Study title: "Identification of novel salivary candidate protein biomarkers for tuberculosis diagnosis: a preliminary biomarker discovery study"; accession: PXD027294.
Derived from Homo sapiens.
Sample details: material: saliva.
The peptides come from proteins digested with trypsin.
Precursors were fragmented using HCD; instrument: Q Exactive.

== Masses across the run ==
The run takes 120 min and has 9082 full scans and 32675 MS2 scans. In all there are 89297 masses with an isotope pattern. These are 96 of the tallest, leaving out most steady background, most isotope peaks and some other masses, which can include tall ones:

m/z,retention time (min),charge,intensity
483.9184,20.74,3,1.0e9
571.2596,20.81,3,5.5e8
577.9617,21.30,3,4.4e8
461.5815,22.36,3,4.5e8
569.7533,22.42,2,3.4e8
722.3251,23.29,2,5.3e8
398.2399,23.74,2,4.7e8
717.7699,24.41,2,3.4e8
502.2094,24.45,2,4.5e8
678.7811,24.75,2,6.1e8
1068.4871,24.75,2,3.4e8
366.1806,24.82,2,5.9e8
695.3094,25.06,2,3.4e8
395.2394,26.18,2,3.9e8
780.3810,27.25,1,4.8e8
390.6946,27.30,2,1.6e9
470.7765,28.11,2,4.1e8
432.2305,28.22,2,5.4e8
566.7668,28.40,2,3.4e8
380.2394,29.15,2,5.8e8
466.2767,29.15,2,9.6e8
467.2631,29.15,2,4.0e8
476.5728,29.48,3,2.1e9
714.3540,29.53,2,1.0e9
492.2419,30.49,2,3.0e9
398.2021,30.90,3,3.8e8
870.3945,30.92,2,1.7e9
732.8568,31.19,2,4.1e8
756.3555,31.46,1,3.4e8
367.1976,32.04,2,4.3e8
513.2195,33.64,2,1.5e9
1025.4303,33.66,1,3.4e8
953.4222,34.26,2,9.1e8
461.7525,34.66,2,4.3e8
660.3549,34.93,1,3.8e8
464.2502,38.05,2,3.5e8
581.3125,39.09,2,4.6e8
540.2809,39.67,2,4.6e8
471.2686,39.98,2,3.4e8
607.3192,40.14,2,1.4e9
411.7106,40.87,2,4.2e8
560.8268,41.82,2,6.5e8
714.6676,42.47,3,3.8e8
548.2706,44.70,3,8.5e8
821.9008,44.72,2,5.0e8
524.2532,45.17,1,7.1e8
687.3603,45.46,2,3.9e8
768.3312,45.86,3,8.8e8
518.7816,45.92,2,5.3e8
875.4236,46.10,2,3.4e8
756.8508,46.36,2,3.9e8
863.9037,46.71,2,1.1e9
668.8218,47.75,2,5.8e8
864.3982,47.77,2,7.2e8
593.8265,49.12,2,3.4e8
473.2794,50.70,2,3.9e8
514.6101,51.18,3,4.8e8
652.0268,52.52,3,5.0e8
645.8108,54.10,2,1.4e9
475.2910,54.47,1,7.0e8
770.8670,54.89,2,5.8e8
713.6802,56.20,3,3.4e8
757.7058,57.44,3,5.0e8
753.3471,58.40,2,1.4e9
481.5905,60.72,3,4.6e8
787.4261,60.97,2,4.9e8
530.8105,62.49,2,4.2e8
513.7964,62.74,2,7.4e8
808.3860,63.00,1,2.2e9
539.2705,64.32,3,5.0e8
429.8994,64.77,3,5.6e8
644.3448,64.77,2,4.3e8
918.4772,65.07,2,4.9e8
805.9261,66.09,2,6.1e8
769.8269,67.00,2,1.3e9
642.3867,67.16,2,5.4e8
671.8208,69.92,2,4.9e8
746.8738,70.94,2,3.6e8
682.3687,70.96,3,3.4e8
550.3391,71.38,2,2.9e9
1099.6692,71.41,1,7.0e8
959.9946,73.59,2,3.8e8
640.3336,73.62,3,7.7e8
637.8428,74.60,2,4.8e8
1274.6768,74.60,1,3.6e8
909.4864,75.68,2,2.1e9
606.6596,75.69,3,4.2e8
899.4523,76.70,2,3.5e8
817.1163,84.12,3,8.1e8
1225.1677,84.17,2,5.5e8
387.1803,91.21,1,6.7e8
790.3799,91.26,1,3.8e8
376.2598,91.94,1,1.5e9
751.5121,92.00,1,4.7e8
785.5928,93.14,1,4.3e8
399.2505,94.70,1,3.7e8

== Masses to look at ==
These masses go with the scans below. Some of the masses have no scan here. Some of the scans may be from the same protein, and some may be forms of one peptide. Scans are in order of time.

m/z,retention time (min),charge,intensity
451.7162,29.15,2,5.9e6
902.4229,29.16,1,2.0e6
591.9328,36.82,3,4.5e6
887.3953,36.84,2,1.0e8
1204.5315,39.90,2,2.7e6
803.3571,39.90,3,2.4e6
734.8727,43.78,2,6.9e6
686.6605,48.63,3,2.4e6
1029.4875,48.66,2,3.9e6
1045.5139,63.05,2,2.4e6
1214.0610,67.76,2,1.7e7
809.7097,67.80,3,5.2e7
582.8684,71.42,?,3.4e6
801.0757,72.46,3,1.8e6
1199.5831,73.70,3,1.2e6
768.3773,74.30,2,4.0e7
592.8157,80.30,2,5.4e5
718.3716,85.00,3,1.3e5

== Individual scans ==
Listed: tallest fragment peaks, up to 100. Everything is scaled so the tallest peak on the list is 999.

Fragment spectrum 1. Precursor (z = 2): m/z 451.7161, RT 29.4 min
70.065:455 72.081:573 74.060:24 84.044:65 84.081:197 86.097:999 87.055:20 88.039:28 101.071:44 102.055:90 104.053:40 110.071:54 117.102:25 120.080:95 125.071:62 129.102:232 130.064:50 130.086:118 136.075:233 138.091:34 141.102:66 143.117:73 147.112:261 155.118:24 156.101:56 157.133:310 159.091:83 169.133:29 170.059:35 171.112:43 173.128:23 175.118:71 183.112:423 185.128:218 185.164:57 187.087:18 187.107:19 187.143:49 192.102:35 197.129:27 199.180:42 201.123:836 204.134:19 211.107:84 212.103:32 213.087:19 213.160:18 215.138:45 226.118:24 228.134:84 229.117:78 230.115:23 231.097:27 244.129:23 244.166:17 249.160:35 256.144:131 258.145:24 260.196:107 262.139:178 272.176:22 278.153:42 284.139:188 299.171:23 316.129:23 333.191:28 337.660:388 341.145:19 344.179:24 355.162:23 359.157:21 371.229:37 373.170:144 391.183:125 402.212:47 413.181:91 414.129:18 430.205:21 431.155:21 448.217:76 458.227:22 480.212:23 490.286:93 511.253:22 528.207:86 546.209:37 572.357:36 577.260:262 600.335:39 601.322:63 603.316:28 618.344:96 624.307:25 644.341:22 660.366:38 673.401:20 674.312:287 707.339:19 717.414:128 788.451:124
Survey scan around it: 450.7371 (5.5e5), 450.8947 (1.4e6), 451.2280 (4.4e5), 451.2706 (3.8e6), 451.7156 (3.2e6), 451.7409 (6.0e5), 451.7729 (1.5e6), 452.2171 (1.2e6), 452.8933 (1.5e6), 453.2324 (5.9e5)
Ranked matches:
1. EVPWEDK (very strong)
Protein: Cystatin-D (CST5, P28325)
Fragment ions: 147.112 y1, 262.139 y2, 391.183 y3, 577.260 y4, 674.312 y5, 337.660 y5 2+, 229.117 b2, 129.102 y1-H2O, 130.086 y1-NH3, 244.129 y2-H2O, 373.170 y3-H2O, 211.107 b2-H2O, 102.055 a1, 201.123 a2, 413.181 PWE internal, 431.155 WED internal, 528.207 PWED internal, 70.065 immonium P, 72.081 immonium V, 84.044 immonium E-H2O, 84.081 immonium K-NH3, 88.039 immonium D, 159.091 immonium W

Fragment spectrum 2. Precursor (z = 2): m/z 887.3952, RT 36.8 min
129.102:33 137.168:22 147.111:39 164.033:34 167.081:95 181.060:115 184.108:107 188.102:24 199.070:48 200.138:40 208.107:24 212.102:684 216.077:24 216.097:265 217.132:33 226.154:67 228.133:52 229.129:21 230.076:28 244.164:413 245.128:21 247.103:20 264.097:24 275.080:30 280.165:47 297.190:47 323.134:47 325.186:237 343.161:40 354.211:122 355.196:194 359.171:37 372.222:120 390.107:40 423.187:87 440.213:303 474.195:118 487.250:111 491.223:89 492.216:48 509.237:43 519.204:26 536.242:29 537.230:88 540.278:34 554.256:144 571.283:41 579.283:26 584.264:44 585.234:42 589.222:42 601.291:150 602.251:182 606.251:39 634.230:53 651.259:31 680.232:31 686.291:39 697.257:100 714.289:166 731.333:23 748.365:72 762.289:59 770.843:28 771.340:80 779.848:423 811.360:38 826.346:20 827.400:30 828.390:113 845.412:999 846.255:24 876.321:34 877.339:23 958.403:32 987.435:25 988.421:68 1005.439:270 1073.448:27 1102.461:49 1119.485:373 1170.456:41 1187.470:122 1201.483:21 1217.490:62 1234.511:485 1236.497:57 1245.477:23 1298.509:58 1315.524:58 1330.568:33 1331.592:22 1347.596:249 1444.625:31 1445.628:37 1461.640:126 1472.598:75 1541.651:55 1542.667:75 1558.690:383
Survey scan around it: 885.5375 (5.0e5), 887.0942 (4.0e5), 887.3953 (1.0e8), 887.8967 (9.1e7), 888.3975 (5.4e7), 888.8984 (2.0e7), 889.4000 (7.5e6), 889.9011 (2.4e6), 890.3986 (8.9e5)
Ranked matches:
1. SQPNLDNC[Carbamidomethyl]PFNDQPK (very strong)
Protein: Cystatin-D (CST5, P28325)
Fragment ions: 147.111 y1, 244.164 y2, 372.222 y3, 487.250 y4, 601.291 y5, 748.365 y6, 845.412 y7, 1005.439 y8, 1119.485 y9, 1234.511 y10, 1347.596 y11, 1461.640 y12, 1558.690 y13, 779.848 y13 2+, 216.097 b2, 540.278 b5, 129.102 y1-H2O, 226.154 y2-H2O, 354.211 y3-H2O, 355.196 y3-NH3, 584.264 y5-NH3, 827.400 y7-H2O, 828.390 y7-NH3, 987.435 y8-H2O, 988.421 y8-NH3, 1102.461 y9-NH3, 1217.490 y10-NH3, 1330.568 y11-NH3, 1541.651 y13-NH3, 770.843 y13-H2O 2+, 771.340 y13-NH3 2+, 199.070 b2-NH3, 188.102 a2, 184.108 PN-CO internal, 200.138 NL-CO internal, 212.102 PN internal, 217.132 PF-CO internal, 228.133 NL internal, 230.076 DN internal, 245.128 PF internal, 275.080 NC[Carbamidomethyl] internal, 325.186 PNL internal, 343.161 NLD internal, 359.171 PFN internal, 390.107 DNC[Carbamidomethyl] internal, 440.213 PNLD internal, 474.195 PFND internal, 554.256 PNLDN internal, 602.251 PFNDQ internal, 714.289 PNLDNC[Carbamidomethyl] internal, 1542.667 y13-NH3 iso1

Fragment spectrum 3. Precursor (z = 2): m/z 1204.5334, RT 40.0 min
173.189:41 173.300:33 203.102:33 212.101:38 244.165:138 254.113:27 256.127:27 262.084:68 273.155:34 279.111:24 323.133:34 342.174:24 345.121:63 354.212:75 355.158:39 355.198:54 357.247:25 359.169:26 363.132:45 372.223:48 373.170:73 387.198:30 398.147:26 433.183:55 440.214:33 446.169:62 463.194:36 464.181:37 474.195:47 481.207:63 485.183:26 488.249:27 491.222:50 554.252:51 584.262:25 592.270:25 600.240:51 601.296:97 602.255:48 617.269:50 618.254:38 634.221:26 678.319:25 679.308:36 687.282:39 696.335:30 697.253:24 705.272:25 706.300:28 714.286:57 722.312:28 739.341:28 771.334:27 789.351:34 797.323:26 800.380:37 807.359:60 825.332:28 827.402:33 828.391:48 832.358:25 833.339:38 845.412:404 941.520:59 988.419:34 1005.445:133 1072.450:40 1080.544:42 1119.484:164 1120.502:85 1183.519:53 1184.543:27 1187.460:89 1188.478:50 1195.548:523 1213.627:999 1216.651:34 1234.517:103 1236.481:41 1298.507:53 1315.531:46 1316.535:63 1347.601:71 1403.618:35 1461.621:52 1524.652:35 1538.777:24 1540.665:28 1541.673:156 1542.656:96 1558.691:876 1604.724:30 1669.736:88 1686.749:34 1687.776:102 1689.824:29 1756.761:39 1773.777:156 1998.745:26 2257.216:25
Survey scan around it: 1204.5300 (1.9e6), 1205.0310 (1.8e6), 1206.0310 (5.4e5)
Against scan 2, the neutral mass is about 634.28 Da heavier. Recurring here: that scan's y3, y5, y7, y8, y9, y10, y11 and y13.
Ranked matches:
1. TTC[Carbamidomethyl]TK[Carbamyl]SQPNLDNC[Carbamidomethyl]PFNDQPK (strong)
Protein: Cystatin-D (CST5, P28325)
Fragment ions: 244.165 y2, 372.223 y3, 601.296 y5, 845.412 y7, 1005.445 y8, 1119.484 y9, 1234.517 y10, 1347.601 y11, 1558.691 y13, 1686.749 y14, 1773.777 y15, 203.102 b2, 363.132 b3, 464.181 b4, 722.312 b6, 1403.618 b12, 354.212 y3-H2O, 355.198 y3-NH3, 584.262 y5-NH3, 827.402 y7-H2O, 828.391 y7-NH3, 988.419 y8-NH3, 1541.673 y13-NH3, 771.334 y13-NH3 2+, 1669.736 y14-NH3, 1756.761 y15-NH3, 345.121 b3-H2O, 446.169 b4-H2O, 617.269 b5-H2O, 618.254 b5-NH3, 832.358 b7-H2O, 833.339 b7-NH3, 212.101 PN internal, 262.084 TC[Carbamidomethyl] internal, 273.155 TK[Carbamyl] internal, 359.169 PFN internal, 387.198 K[Carbamyl]SQ internal, 433.183 C[Carbamidomethyl]TK[Carbamyl] internal, 440.214 PNLD internal, 474.195 PFND internal, 554.252 PNLDN internal, 602.255 PFNDQ internal, 714.286 PNLDNC[Carbamidomethyl] internal

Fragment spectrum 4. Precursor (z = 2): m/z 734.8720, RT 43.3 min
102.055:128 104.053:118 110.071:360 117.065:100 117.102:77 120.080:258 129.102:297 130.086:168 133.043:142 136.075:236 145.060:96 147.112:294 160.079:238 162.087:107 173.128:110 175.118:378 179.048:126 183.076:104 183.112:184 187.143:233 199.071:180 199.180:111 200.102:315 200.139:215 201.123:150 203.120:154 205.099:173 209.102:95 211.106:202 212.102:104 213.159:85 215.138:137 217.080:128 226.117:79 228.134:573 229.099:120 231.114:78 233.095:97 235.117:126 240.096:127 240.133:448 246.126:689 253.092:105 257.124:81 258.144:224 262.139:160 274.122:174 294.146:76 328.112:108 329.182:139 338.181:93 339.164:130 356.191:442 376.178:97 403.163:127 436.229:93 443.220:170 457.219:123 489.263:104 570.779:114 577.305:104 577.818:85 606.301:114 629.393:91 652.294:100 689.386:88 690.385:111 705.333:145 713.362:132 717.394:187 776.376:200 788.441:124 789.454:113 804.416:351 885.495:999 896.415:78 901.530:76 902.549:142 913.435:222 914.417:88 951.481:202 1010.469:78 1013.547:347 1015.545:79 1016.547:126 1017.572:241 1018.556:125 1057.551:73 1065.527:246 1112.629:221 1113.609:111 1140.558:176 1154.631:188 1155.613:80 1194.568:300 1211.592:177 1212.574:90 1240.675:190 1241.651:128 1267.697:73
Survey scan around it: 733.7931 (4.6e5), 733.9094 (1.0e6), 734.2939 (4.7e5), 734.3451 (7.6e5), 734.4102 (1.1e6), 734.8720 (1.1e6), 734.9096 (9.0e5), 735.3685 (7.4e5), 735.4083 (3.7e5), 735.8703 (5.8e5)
Ranked matches:
1. [Carbamyl]-TLAGGIHATDLNDK (strong)
Protein: Cystatin-D (CST5, P28325)
Fragment ions: 147.112 y1, 262.139 y2, 376.178 y3, 489.263 y4, 705.333 y6, 776.376 y7, 913.435 y8, 457.219 y8 2+, 1140.558 y11, 570.779 y11 2+, 1211.592 y12, 606.301 y12 2+, 145.060 b1, 258.144 b2, 329.182 b3, 443.220 b5, 129.102 y1-H2O, 130.086 y1-NH3, 896.415 y8-NH3, 1065.527 y10-H2O, 1194.568 y12-NH3, 240.133 b2-H2O, 338.181 b7-H2O 2+, 117.065 a1, 228.134 GGI internal, 110.071 immonium H

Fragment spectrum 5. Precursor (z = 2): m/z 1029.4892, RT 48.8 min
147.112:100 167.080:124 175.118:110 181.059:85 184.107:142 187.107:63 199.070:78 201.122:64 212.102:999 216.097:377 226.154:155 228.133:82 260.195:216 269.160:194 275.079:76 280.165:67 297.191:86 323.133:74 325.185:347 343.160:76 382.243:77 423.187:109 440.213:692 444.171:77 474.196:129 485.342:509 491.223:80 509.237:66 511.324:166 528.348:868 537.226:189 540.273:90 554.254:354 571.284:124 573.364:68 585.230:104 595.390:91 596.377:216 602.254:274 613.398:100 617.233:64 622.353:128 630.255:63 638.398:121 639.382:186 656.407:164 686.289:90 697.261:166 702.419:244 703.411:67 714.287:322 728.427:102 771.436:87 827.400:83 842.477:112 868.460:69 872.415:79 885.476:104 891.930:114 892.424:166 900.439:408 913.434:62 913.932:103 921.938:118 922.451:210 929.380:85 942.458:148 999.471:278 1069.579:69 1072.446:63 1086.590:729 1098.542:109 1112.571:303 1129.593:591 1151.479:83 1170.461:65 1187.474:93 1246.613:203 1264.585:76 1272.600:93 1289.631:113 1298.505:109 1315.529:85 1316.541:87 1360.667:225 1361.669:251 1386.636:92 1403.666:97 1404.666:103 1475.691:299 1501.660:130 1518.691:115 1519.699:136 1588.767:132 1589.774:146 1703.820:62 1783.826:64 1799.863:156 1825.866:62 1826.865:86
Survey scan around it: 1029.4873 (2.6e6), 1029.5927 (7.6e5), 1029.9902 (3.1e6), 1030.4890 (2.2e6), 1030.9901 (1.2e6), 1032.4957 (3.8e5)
Relative to scan 2, the neutral mass is about 284.19 Da heavier. Recurring here: scan 2's b2, b5 and y1. Shifted by that mass: that scan's y2 to 528.348 (y4 here), y3 to 656.407 (y5 here), y4 to 771.436 (y6 here), y5 to 885.476 (y7 here), y7 to 1129.593 (y9 here).
Ranked matches:
1. SQPNLDNC[Carbamidomethyl]PFNDQPK[Carbamyl]LK (strong)
Protein: Cystatin-D (CST5, P28325)
Fragment ions: 147.112 y1, 260.195 y2, 528.348 y4, 656.407 y5, 771.436 y6, 885.476 y7, 1129.593 y9, 1289.631 y10, 1403.666 y11, 1518.691 y12, 921.938 y15 2+, 216.097 b2, 540.273 b5, 929.380 b8, 511.324 y4-NH3, 639.382 y5-NH3, 1112.571 y9-NH3, 1272.600 y10-NH3, 1386.636 y11-NH3, 1501.660 y12-NH3, 913.434 y15-NH3 2+, 199.070 b2-NH3, 325.185 PNL internal, 343.160 NLD internal, 382.243 PK[Carbamyl]L internal, 440.213 PNLD internal, 474.196 PFND internal, 554.254 PNLDN internal, 602.254 PFNDQ internal, 714.287 PNLDNC[Carbamidomethyl] internal, 913.932 y15-NH3 2+ iso1, 1404.666 y11 iso1, 1519.699 y12 iso1

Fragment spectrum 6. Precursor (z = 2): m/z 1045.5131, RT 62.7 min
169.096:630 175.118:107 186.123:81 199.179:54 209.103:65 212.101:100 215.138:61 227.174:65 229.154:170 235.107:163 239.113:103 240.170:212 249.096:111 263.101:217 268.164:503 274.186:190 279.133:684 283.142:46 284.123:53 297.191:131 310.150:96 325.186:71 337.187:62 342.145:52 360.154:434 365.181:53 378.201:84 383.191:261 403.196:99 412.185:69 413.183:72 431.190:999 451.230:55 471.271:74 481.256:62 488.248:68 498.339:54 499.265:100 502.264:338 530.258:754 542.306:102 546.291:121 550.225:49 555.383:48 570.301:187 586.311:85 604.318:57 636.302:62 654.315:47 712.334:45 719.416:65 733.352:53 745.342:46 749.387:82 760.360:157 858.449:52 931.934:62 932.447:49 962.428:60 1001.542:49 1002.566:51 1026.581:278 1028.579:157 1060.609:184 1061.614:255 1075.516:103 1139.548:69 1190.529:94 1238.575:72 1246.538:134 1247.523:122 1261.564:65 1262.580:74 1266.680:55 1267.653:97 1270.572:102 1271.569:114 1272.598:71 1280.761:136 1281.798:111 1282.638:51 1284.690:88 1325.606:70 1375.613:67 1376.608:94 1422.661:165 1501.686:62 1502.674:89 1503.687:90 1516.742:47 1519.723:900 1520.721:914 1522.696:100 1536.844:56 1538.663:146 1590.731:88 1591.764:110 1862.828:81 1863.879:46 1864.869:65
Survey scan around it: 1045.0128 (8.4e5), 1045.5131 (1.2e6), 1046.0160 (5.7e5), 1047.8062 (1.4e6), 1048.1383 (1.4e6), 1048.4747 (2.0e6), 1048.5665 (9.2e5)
Ranked matches:
1. IIPGGIYDADLNDEW[Oxidation]VQR (weak)
Protein: Cystatin-S (CST4, P01036), if the peptide is right
Fragment ions: 175.118 y1, 604.318 y4, 733.352 y5, 962.428 y7, 1075.516 y8, 1190.529 y9, 1261.564 y10, 1376.608 y11, 1863.879 y16, 932.447 y16 2+, 227.174 b2, 586.311 y4-H2O, 199.179 a2, 1864.869 y16 iso1

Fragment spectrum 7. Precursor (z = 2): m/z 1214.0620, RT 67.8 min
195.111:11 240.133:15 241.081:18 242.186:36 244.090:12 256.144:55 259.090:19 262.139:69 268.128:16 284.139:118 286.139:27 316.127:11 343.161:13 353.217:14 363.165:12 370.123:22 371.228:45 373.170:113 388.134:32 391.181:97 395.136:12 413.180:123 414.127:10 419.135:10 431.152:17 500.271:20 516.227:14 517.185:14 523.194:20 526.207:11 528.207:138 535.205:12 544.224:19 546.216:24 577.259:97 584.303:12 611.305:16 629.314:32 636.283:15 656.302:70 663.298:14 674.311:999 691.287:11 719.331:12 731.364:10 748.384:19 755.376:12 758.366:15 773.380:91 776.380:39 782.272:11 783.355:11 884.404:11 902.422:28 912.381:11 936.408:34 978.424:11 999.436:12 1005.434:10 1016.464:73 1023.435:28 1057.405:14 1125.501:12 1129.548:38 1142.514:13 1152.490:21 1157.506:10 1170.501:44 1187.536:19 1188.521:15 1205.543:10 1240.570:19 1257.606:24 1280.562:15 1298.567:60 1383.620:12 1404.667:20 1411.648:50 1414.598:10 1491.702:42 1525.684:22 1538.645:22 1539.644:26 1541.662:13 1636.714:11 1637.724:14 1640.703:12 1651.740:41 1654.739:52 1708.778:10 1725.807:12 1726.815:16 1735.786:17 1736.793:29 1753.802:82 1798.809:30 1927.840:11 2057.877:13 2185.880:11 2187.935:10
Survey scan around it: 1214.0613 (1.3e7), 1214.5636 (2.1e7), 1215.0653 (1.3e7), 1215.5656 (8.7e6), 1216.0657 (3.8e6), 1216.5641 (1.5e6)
Compared with scan 1, this peptide measures about 1524.69 Da heavier. Recurring here: scan 1's y2, y3, y4 and y5. Shifted by that mass: that scan's b2 to 1753.802 (b14 here).
Ranked matches:
1. LKEEEFC[Carbamidomethyl]SFQINEVPWEDK (very strong)
Protein: Cystatin-D (CST5, P28325)
Fragment ions: 262.139 y2, 391.181 y3, 577.259 y4, 674.311 y5, 773.380 y6, 902.422 y7, 1016.464 y8, 1129.548 y9, 1257.606 y10, 1404.667 y11, 1491.702 y12, 1651.740 y13, 1798.809 y14, 1927.840 y15, 1157.506 y18 2+, 242.186 b2, 371.228 b3, 500.271 b4, 629.314 b5, 776.380 b6, 936.408 b7, 1023.435 b8, 1170.501 b9, 1298.567 b10, 1411.648 b11, 1525.684 b12, 1654.739 b13, 1753.802 b14, 373.170 y3-H2O, 656.302 y5-H2O, 755.376 y6-H2O, 884.404 y7-H2O, 999.436 y8-NH3, 1240.570 y10-NH3, 353.217 b3-H2O, 611.305 b5-H2O, 758.366 b6-H2O, 1005.434 b8-H2O, 1152.490 b9-H2O, 1280.562 b10-H2O, 1636.714 b13-H2O, 1735.786 b14-H2O, 748.384 a6, 1142.514 a9, 1725.807 a14, 1205.543 precursor-NH3 2+, 241.081 EE-H2O internal, 244.090 NE internal, 256.144 PW-CO internal, 259.090 EE internal, 284.139 PW internal, 316.127 WE internal, 343.161 NEV internal, 363.165 SFQ internal, 370.123 EEE-H2O internal, 388.134 EEE internal, 395.136 FC[Carbamidomethyl]S internal, 413.180 PWE internal, 431.152 WED internal, 516.227 KEEE internal, 523.194 C[Carbamidomethyl]SFQ internal, 528.207 PWED internal, 535.205 EEEF internal, 1637.724 b13-H2O iso1, 1726.815 a14 iso1, 1736.793 b14-H2O iso1

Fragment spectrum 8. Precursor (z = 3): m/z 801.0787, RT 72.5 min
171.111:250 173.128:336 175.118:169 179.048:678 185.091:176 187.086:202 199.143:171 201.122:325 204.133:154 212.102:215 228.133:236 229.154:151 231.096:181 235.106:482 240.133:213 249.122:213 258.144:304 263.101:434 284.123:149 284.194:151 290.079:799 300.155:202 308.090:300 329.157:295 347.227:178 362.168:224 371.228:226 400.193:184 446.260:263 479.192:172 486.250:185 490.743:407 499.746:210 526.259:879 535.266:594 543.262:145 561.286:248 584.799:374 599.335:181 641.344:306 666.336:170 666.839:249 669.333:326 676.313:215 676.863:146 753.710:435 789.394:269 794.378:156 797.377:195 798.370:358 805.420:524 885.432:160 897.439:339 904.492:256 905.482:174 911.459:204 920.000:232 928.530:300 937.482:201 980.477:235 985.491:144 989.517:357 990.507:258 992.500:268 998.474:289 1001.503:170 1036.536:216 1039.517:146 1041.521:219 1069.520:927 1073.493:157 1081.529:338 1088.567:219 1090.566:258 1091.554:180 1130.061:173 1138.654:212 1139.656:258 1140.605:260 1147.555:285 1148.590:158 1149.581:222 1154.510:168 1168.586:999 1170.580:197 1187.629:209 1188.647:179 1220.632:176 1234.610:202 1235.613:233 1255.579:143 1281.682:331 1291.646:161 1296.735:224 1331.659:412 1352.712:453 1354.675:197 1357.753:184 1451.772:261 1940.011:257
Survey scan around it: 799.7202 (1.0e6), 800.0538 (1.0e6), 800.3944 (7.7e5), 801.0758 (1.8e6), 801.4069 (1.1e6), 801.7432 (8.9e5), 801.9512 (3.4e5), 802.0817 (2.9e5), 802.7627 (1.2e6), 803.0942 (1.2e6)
Ranked matches:
1. AAWAQGYTGHGIVVSILDDGIEK picked at isotope +1 (strong)
Protein: Furin (FURIN, P09958)
Fragment ions: 446.260 y4, 561.286 y5, 676.313 y6, 789.394 y7, 989.517 y9, 1088.567 y10, 1187.629 y11, 1357.753 y13, 1036.536 y20 2+, 329.157 b3, 400.193 b4, 258.144 y2-H2O, 371.228 y3-H2O, 486.250 y9-H2O 2+, 992.500 y19-NH3 2+, 911.459 b18-H2O 2+

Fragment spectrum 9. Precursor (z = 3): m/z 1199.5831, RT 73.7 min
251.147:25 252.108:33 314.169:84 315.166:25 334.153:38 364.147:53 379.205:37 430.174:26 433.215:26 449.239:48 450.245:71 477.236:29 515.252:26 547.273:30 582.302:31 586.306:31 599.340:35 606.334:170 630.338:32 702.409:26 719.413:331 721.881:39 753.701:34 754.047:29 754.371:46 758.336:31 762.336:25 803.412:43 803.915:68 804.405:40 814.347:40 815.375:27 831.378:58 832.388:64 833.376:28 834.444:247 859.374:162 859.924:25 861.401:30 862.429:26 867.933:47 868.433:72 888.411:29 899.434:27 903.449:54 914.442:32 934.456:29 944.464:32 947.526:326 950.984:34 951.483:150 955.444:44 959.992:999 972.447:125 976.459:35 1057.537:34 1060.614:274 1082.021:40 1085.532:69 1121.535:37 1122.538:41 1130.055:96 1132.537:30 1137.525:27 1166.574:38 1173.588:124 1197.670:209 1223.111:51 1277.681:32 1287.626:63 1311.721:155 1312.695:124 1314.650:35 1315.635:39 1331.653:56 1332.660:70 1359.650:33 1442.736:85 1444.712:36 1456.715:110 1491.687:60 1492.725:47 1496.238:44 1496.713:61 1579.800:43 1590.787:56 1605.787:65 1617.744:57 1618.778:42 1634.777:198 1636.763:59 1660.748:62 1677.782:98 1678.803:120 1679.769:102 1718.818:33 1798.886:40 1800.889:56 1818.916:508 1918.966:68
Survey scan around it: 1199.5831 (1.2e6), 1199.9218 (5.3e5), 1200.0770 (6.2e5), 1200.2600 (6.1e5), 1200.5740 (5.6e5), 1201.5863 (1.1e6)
Ranked matches:
1. AREAAFDADPPQM[Oxidation]DFAAVAFTVALTASEALSPLAD picked at isotope +1 (very weak)
Fragment ions: 832.388 b8, 815.375 b8-NH3, 804.405 a8

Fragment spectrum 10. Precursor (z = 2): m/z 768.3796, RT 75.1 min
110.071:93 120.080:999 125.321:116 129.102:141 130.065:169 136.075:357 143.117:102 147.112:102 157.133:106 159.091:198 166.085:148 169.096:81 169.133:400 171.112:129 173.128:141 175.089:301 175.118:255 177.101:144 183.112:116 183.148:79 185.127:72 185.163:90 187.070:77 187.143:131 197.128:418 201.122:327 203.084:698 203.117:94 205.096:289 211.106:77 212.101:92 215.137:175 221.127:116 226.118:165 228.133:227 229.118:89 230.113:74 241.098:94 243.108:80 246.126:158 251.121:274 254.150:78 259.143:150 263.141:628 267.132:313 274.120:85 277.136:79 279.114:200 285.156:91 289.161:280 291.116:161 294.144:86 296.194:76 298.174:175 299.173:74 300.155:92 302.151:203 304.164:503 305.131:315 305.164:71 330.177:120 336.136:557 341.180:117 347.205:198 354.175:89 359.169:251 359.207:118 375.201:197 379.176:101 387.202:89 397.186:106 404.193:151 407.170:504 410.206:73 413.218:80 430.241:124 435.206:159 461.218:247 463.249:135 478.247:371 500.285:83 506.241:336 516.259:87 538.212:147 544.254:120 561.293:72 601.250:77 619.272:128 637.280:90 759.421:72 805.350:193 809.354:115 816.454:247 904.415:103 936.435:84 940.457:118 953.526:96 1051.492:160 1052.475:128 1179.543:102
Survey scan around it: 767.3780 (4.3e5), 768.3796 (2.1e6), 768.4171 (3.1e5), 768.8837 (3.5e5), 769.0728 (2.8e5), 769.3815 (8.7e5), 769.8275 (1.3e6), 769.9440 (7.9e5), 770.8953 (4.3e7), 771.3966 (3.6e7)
Ranked matches:
1. GGLGSIFVWASGN[Deamidated]GGR (strong)
Protein: Furin (FURIN, P09958)
Fragment ions: 175.118 y1, 289.161 y3, 404.193 y4, 461.218 y5, 619.272 y7, 805.350 y8, 904.415 y9, 1051.492 y10, 228.133 b3, 285.156 b4, 354.175 b5-H2O, 120.080 immonium F, 159.091 immonium W

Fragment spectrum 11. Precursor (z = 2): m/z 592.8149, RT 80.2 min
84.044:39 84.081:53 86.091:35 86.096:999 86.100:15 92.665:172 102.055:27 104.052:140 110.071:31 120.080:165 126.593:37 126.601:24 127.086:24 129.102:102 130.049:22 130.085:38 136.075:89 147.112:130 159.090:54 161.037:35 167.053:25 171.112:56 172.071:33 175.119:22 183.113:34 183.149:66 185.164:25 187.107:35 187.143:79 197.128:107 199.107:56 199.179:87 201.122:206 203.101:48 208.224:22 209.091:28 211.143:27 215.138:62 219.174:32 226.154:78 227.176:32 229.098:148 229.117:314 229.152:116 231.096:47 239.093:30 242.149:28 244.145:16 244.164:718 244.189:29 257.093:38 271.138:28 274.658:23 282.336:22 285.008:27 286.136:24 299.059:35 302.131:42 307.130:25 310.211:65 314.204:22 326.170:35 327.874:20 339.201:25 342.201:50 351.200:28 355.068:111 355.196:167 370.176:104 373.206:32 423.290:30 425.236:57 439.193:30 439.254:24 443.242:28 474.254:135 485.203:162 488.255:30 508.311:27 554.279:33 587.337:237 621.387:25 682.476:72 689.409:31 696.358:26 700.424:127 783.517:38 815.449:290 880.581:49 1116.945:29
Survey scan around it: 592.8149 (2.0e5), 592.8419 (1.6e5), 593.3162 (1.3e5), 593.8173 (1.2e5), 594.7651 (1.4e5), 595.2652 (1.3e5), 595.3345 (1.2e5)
Ranked matches:
1. C[Pyro-carbamidomethyl]IIDILTEPK (moderate)
Protein: Furin (FURIN, P09958), if the peptide is right
Fragment ions: 147.112 y1, 244.164 y2, 373.206 y3, 474.254 y4, 587.337 y5, 700.424 y6, 815.449 y7, 257.093 b2, 370.176 b3, 485.203 b4, 129.102 y1-H2O, 130.085 y1-NH3, 226.154 y2-H2O, 355.196 y3-H2O, 342.201 y6-NH3 2+, 229.098 a2, 187.143 LT-CO internal, 197.128 LT-H2O internal, 199.179 II-CO internal, 201.122 ID-CO internal, 203.101 TE-CO internal, 215.138 LT internal, 227.176 II internal, 229.117 ID internal, 231.096 TE internal, 84.044 immonium E-H2O, 84.081 immonium K-NH3, 86.096 immonium L/I, 102.055 immonium E

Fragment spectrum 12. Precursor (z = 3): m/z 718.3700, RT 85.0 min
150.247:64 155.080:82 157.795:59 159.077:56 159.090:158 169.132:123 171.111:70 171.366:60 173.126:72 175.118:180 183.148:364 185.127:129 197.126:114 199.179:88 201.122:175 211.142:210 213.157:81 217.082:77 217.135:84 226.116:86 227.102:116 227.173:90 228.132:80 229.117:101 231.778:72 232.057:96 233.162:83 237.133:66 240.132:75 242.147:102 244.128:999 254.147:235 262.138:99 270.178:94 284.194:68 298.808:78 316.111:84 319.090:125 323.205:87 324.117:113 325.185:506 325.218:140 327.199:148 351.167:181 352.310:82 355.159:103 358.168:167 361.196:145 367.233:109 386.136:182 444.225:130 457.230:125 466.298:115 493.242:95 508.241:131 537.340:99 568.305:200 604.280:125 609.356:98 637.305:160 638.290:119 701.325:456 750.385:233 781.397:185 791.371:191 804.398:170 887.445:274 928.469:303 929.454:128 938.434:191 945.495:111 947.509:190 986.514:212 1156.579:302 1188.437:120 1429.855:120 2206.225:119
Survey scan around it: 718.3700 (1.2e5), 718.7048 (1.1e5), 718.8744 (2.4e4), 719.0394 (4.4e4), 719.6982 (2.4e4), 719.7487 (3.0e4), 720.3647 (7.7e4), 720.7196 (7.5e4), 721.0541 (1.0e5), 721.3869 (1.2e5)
Ranked matches:
1. GPVVLAEDFLDIMGQPINPQ (very strong)
Protein: V-type proton ATPase subunit B, brain isoform (ATP6V1B2, P21281)
Fragment ions: 244.128 y2, 358.168 y3, 568.305 y5, 155.080 b2, 254.147 b3, 466.298 b5, 537.340 b6, 781.397 b8, 928.469 b9, 1156.579 b11, 226.116 y2-H2O, 227.102 y2-NH3, 284.194 VLA internal, 316.111 AED internal, 325.185 PIN internal, 609.356 PVVLAE internal

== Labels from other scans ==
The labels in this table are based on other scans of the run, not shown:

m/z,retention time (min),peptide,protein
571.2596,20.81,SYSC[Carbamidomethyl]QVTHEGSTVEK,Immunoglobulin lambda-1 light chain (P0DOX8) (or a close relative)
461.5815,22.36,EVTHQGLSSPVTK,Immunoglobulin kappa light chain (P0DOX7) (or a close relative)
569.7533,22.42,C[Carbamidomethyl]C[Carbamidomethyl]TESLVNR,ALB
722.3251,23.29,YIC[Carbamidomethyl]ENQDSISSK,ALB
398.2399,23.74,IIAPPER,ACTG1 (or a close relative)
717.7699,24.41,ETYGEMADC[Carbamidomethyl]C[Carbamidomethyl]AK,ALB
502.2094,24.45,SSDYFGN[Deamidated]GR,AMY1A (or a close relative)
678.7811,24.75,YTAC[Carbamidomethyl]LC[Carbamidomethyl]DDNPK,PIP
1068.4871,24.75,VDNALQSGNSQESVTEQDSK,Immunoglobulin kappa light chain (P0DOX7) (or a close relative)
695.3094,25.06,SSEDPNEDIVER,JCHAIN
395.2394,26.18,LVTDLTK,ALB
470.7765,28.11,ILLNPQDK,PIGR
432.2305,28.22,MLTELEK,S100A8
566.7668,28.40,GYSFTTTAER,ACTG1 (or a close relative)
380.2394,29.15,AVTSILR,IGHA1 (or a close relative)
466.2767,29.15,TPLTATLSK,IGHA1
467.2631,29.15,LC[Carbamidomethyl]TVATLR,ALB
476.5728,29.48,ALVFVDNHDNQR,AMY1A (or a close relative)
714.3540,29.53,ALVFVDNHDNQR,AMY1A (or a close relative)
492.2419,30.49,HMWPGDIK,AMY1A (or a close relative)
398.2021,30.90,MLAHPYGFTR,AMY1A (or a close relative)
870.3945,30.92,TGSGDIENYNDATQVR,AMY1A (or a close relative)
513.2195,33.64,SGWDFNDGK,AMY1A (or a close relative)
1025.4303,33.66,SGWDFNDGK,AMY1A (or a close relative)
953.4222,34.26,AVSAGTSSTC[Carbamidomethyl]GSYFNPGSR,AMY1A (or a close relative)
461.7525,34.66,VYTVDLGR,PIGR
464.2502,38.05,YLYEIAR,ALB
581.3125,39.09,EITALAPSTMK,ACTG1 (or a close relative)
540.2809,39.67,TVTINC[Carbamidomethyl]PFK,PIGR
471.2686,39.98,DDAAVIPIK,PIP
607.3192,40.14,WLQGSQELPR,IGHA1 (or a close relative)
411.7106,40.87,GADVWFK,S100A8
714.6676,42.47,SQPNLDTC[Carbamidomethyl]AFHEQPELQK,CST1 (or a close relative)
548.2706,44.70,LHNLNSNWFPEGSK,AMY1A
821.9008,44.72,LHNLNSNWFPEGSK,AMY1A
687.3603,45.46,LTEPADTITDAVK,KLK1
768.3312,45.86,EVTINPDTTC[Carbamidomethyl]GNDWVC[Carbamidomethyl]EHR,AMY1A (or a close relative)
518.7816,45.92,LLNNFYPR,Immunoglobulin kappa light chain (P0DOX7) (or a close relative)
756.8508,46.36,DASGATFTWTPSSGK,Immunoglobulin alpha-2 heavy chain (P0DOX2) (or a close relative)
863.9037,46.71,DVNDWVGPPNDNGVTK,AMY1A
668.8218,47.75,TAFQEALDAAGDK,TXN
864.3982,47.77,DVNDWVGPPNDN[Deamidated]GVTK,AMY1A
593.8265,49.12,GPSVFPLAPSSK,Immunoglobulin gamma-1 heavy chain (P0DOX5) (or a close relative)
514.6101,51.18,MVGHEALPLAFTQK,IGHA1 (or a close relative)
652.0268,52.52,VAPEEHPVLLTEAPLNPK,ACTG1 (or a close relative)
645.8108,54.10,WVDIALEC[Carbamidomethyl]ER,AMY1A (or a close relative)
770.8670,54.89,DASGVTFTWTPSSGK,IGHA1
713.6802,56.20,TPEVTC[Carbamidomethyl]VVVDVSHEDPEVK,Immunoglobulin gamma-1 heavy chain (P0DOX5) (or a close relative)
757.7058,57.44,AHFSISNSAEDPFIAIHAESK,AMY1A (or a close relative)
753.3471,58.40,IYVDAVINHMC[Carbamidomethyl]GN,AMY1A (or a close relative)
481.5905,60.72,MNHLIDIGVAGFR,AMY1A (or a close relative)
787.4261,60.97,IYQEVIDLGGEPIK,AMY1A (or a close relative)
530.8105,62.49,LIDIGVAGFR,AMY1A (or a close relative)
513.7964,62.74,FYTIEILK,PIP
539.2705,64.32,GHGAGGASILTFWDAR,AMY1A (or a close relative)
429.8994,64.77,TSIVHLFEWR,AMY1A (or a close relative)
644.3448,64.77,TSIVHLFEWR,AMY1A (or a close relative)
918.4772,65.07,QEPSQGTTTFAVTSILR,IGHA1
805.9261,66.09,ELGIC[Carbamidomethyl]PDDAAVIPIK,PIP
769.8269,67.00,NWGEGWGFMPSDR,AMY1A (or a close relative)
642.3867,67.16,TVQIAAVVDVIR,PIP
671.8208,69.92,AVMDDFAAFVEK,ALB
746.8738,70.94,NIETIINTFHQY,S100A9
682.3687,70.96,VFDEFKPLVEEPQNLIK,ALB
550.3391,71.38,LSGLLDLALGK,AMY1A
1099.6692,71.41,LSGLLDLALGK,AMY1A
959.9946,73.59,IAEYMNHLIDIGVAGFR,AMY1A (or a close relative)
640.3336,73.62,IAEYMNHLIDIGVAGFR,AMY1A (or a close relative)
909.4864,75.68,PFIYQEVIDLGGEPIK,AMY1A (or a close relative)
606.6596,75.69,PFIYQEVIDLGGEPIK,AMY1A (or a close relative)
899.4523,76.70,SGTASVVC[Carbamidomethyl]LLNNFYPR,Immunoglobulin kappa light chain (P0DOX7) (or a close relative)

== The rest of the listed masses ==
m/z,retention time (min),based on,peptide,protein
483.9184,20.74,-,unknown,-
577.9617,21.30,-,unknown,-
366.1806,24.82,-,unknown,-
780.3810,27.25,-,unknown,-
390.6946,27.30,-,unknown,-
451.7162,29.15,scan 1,EVPWEDK,CST5
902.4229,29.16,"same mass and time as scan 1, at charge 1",EVPWEDK,CST5
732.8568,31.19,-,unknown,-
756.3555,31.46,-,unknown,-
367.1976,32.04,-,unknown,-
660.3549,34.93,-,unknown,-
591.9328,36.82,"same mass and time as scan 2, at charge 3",SQPNLDNC[Carbamidomethyl]PFNDQPK,CST5
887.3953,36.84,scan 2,SQPNLDNC[Carbamidomethyl]PFNDQPK,CST5
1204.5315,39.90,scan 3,TTC[Carbamidomethyl]TK[Carbamyl]SQPNLDNC[Carbamidomethyl]PFNDQPK,CST5
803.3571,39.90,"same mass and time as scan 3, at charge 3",TTC[Carbamidomethyl]TK[Carbamyl]SQPNLDNC[Carbamidomethyl]PFNDQPK,CST5
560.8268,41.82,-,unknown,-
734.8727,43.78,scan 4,[Carbamyl]-TLAGGIHATDLNDK,CST5
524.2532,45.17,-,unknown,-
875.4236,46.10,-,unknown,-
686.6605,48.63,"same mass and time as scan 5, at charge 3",SQPNLDNC[Carbamidomethyl]PFNDQPK[Carbamyl]LK,CST5
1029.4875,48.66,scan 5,SQPNLDNC[Carbamidomethyl]PFNDQPK[Carbamyl]LK,CST5
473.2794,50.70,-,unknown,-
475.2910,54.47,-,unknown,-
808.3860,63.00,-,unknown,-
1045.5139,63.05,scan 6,IIPGGIYDADLNDEW[Oxidation]VQR (only a guess),"CST4, if the peptide is right"
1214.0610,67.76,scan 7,LKEEEFC[Carbamidomethyl]SFQINEVPWEDK,CST5
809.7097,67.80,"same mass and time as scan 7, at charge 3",LKEEEFC[Carbamidomethyl]SFQINEVPWEDK,CST5
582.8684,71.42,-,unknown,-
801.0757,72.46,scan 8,AAWAQGYTGHGIVVSILDDGIEK picked at isotope +1,FURIN
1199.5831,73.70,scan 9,AREAAFDADPPQM[Oxidation]DFAAVAFTVALTASEALSPLAD picked at isotope +1 (only a guess),-
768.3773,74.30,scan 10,GGLGSIFVWASGN[Deamidated]GGR,FURIN
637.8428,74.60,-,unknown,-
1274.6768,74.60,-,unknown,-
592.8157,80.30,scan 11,C[Pyro-carbamidomethyl]IIDILTEPK (uncertain),"FURIN, if the peptide is right"
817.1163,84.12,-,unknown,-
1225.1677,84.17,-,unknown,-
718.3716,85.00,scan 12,GPVVLAEDFLDIMGQPINPQ,ATP6V1B2
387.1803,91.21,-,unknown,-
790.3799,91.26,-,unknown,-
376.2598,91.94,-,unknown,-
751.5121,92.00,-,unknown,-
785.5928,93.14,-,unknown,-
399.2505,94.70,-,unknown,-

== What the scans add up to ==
- Scans 1, 2, 3, 4, 5 and 7: 6 peptides of Cystatin-D (CST5, P28325). These scans cover residues 29-42 and 93-131 of its 142 residues.
- Scans 8 and 10: 2 peptides of Furin (FURIN, P09958). These scans cover residues 136-158 and 283-298 of its 794 residues. Scan 11 may belong here too.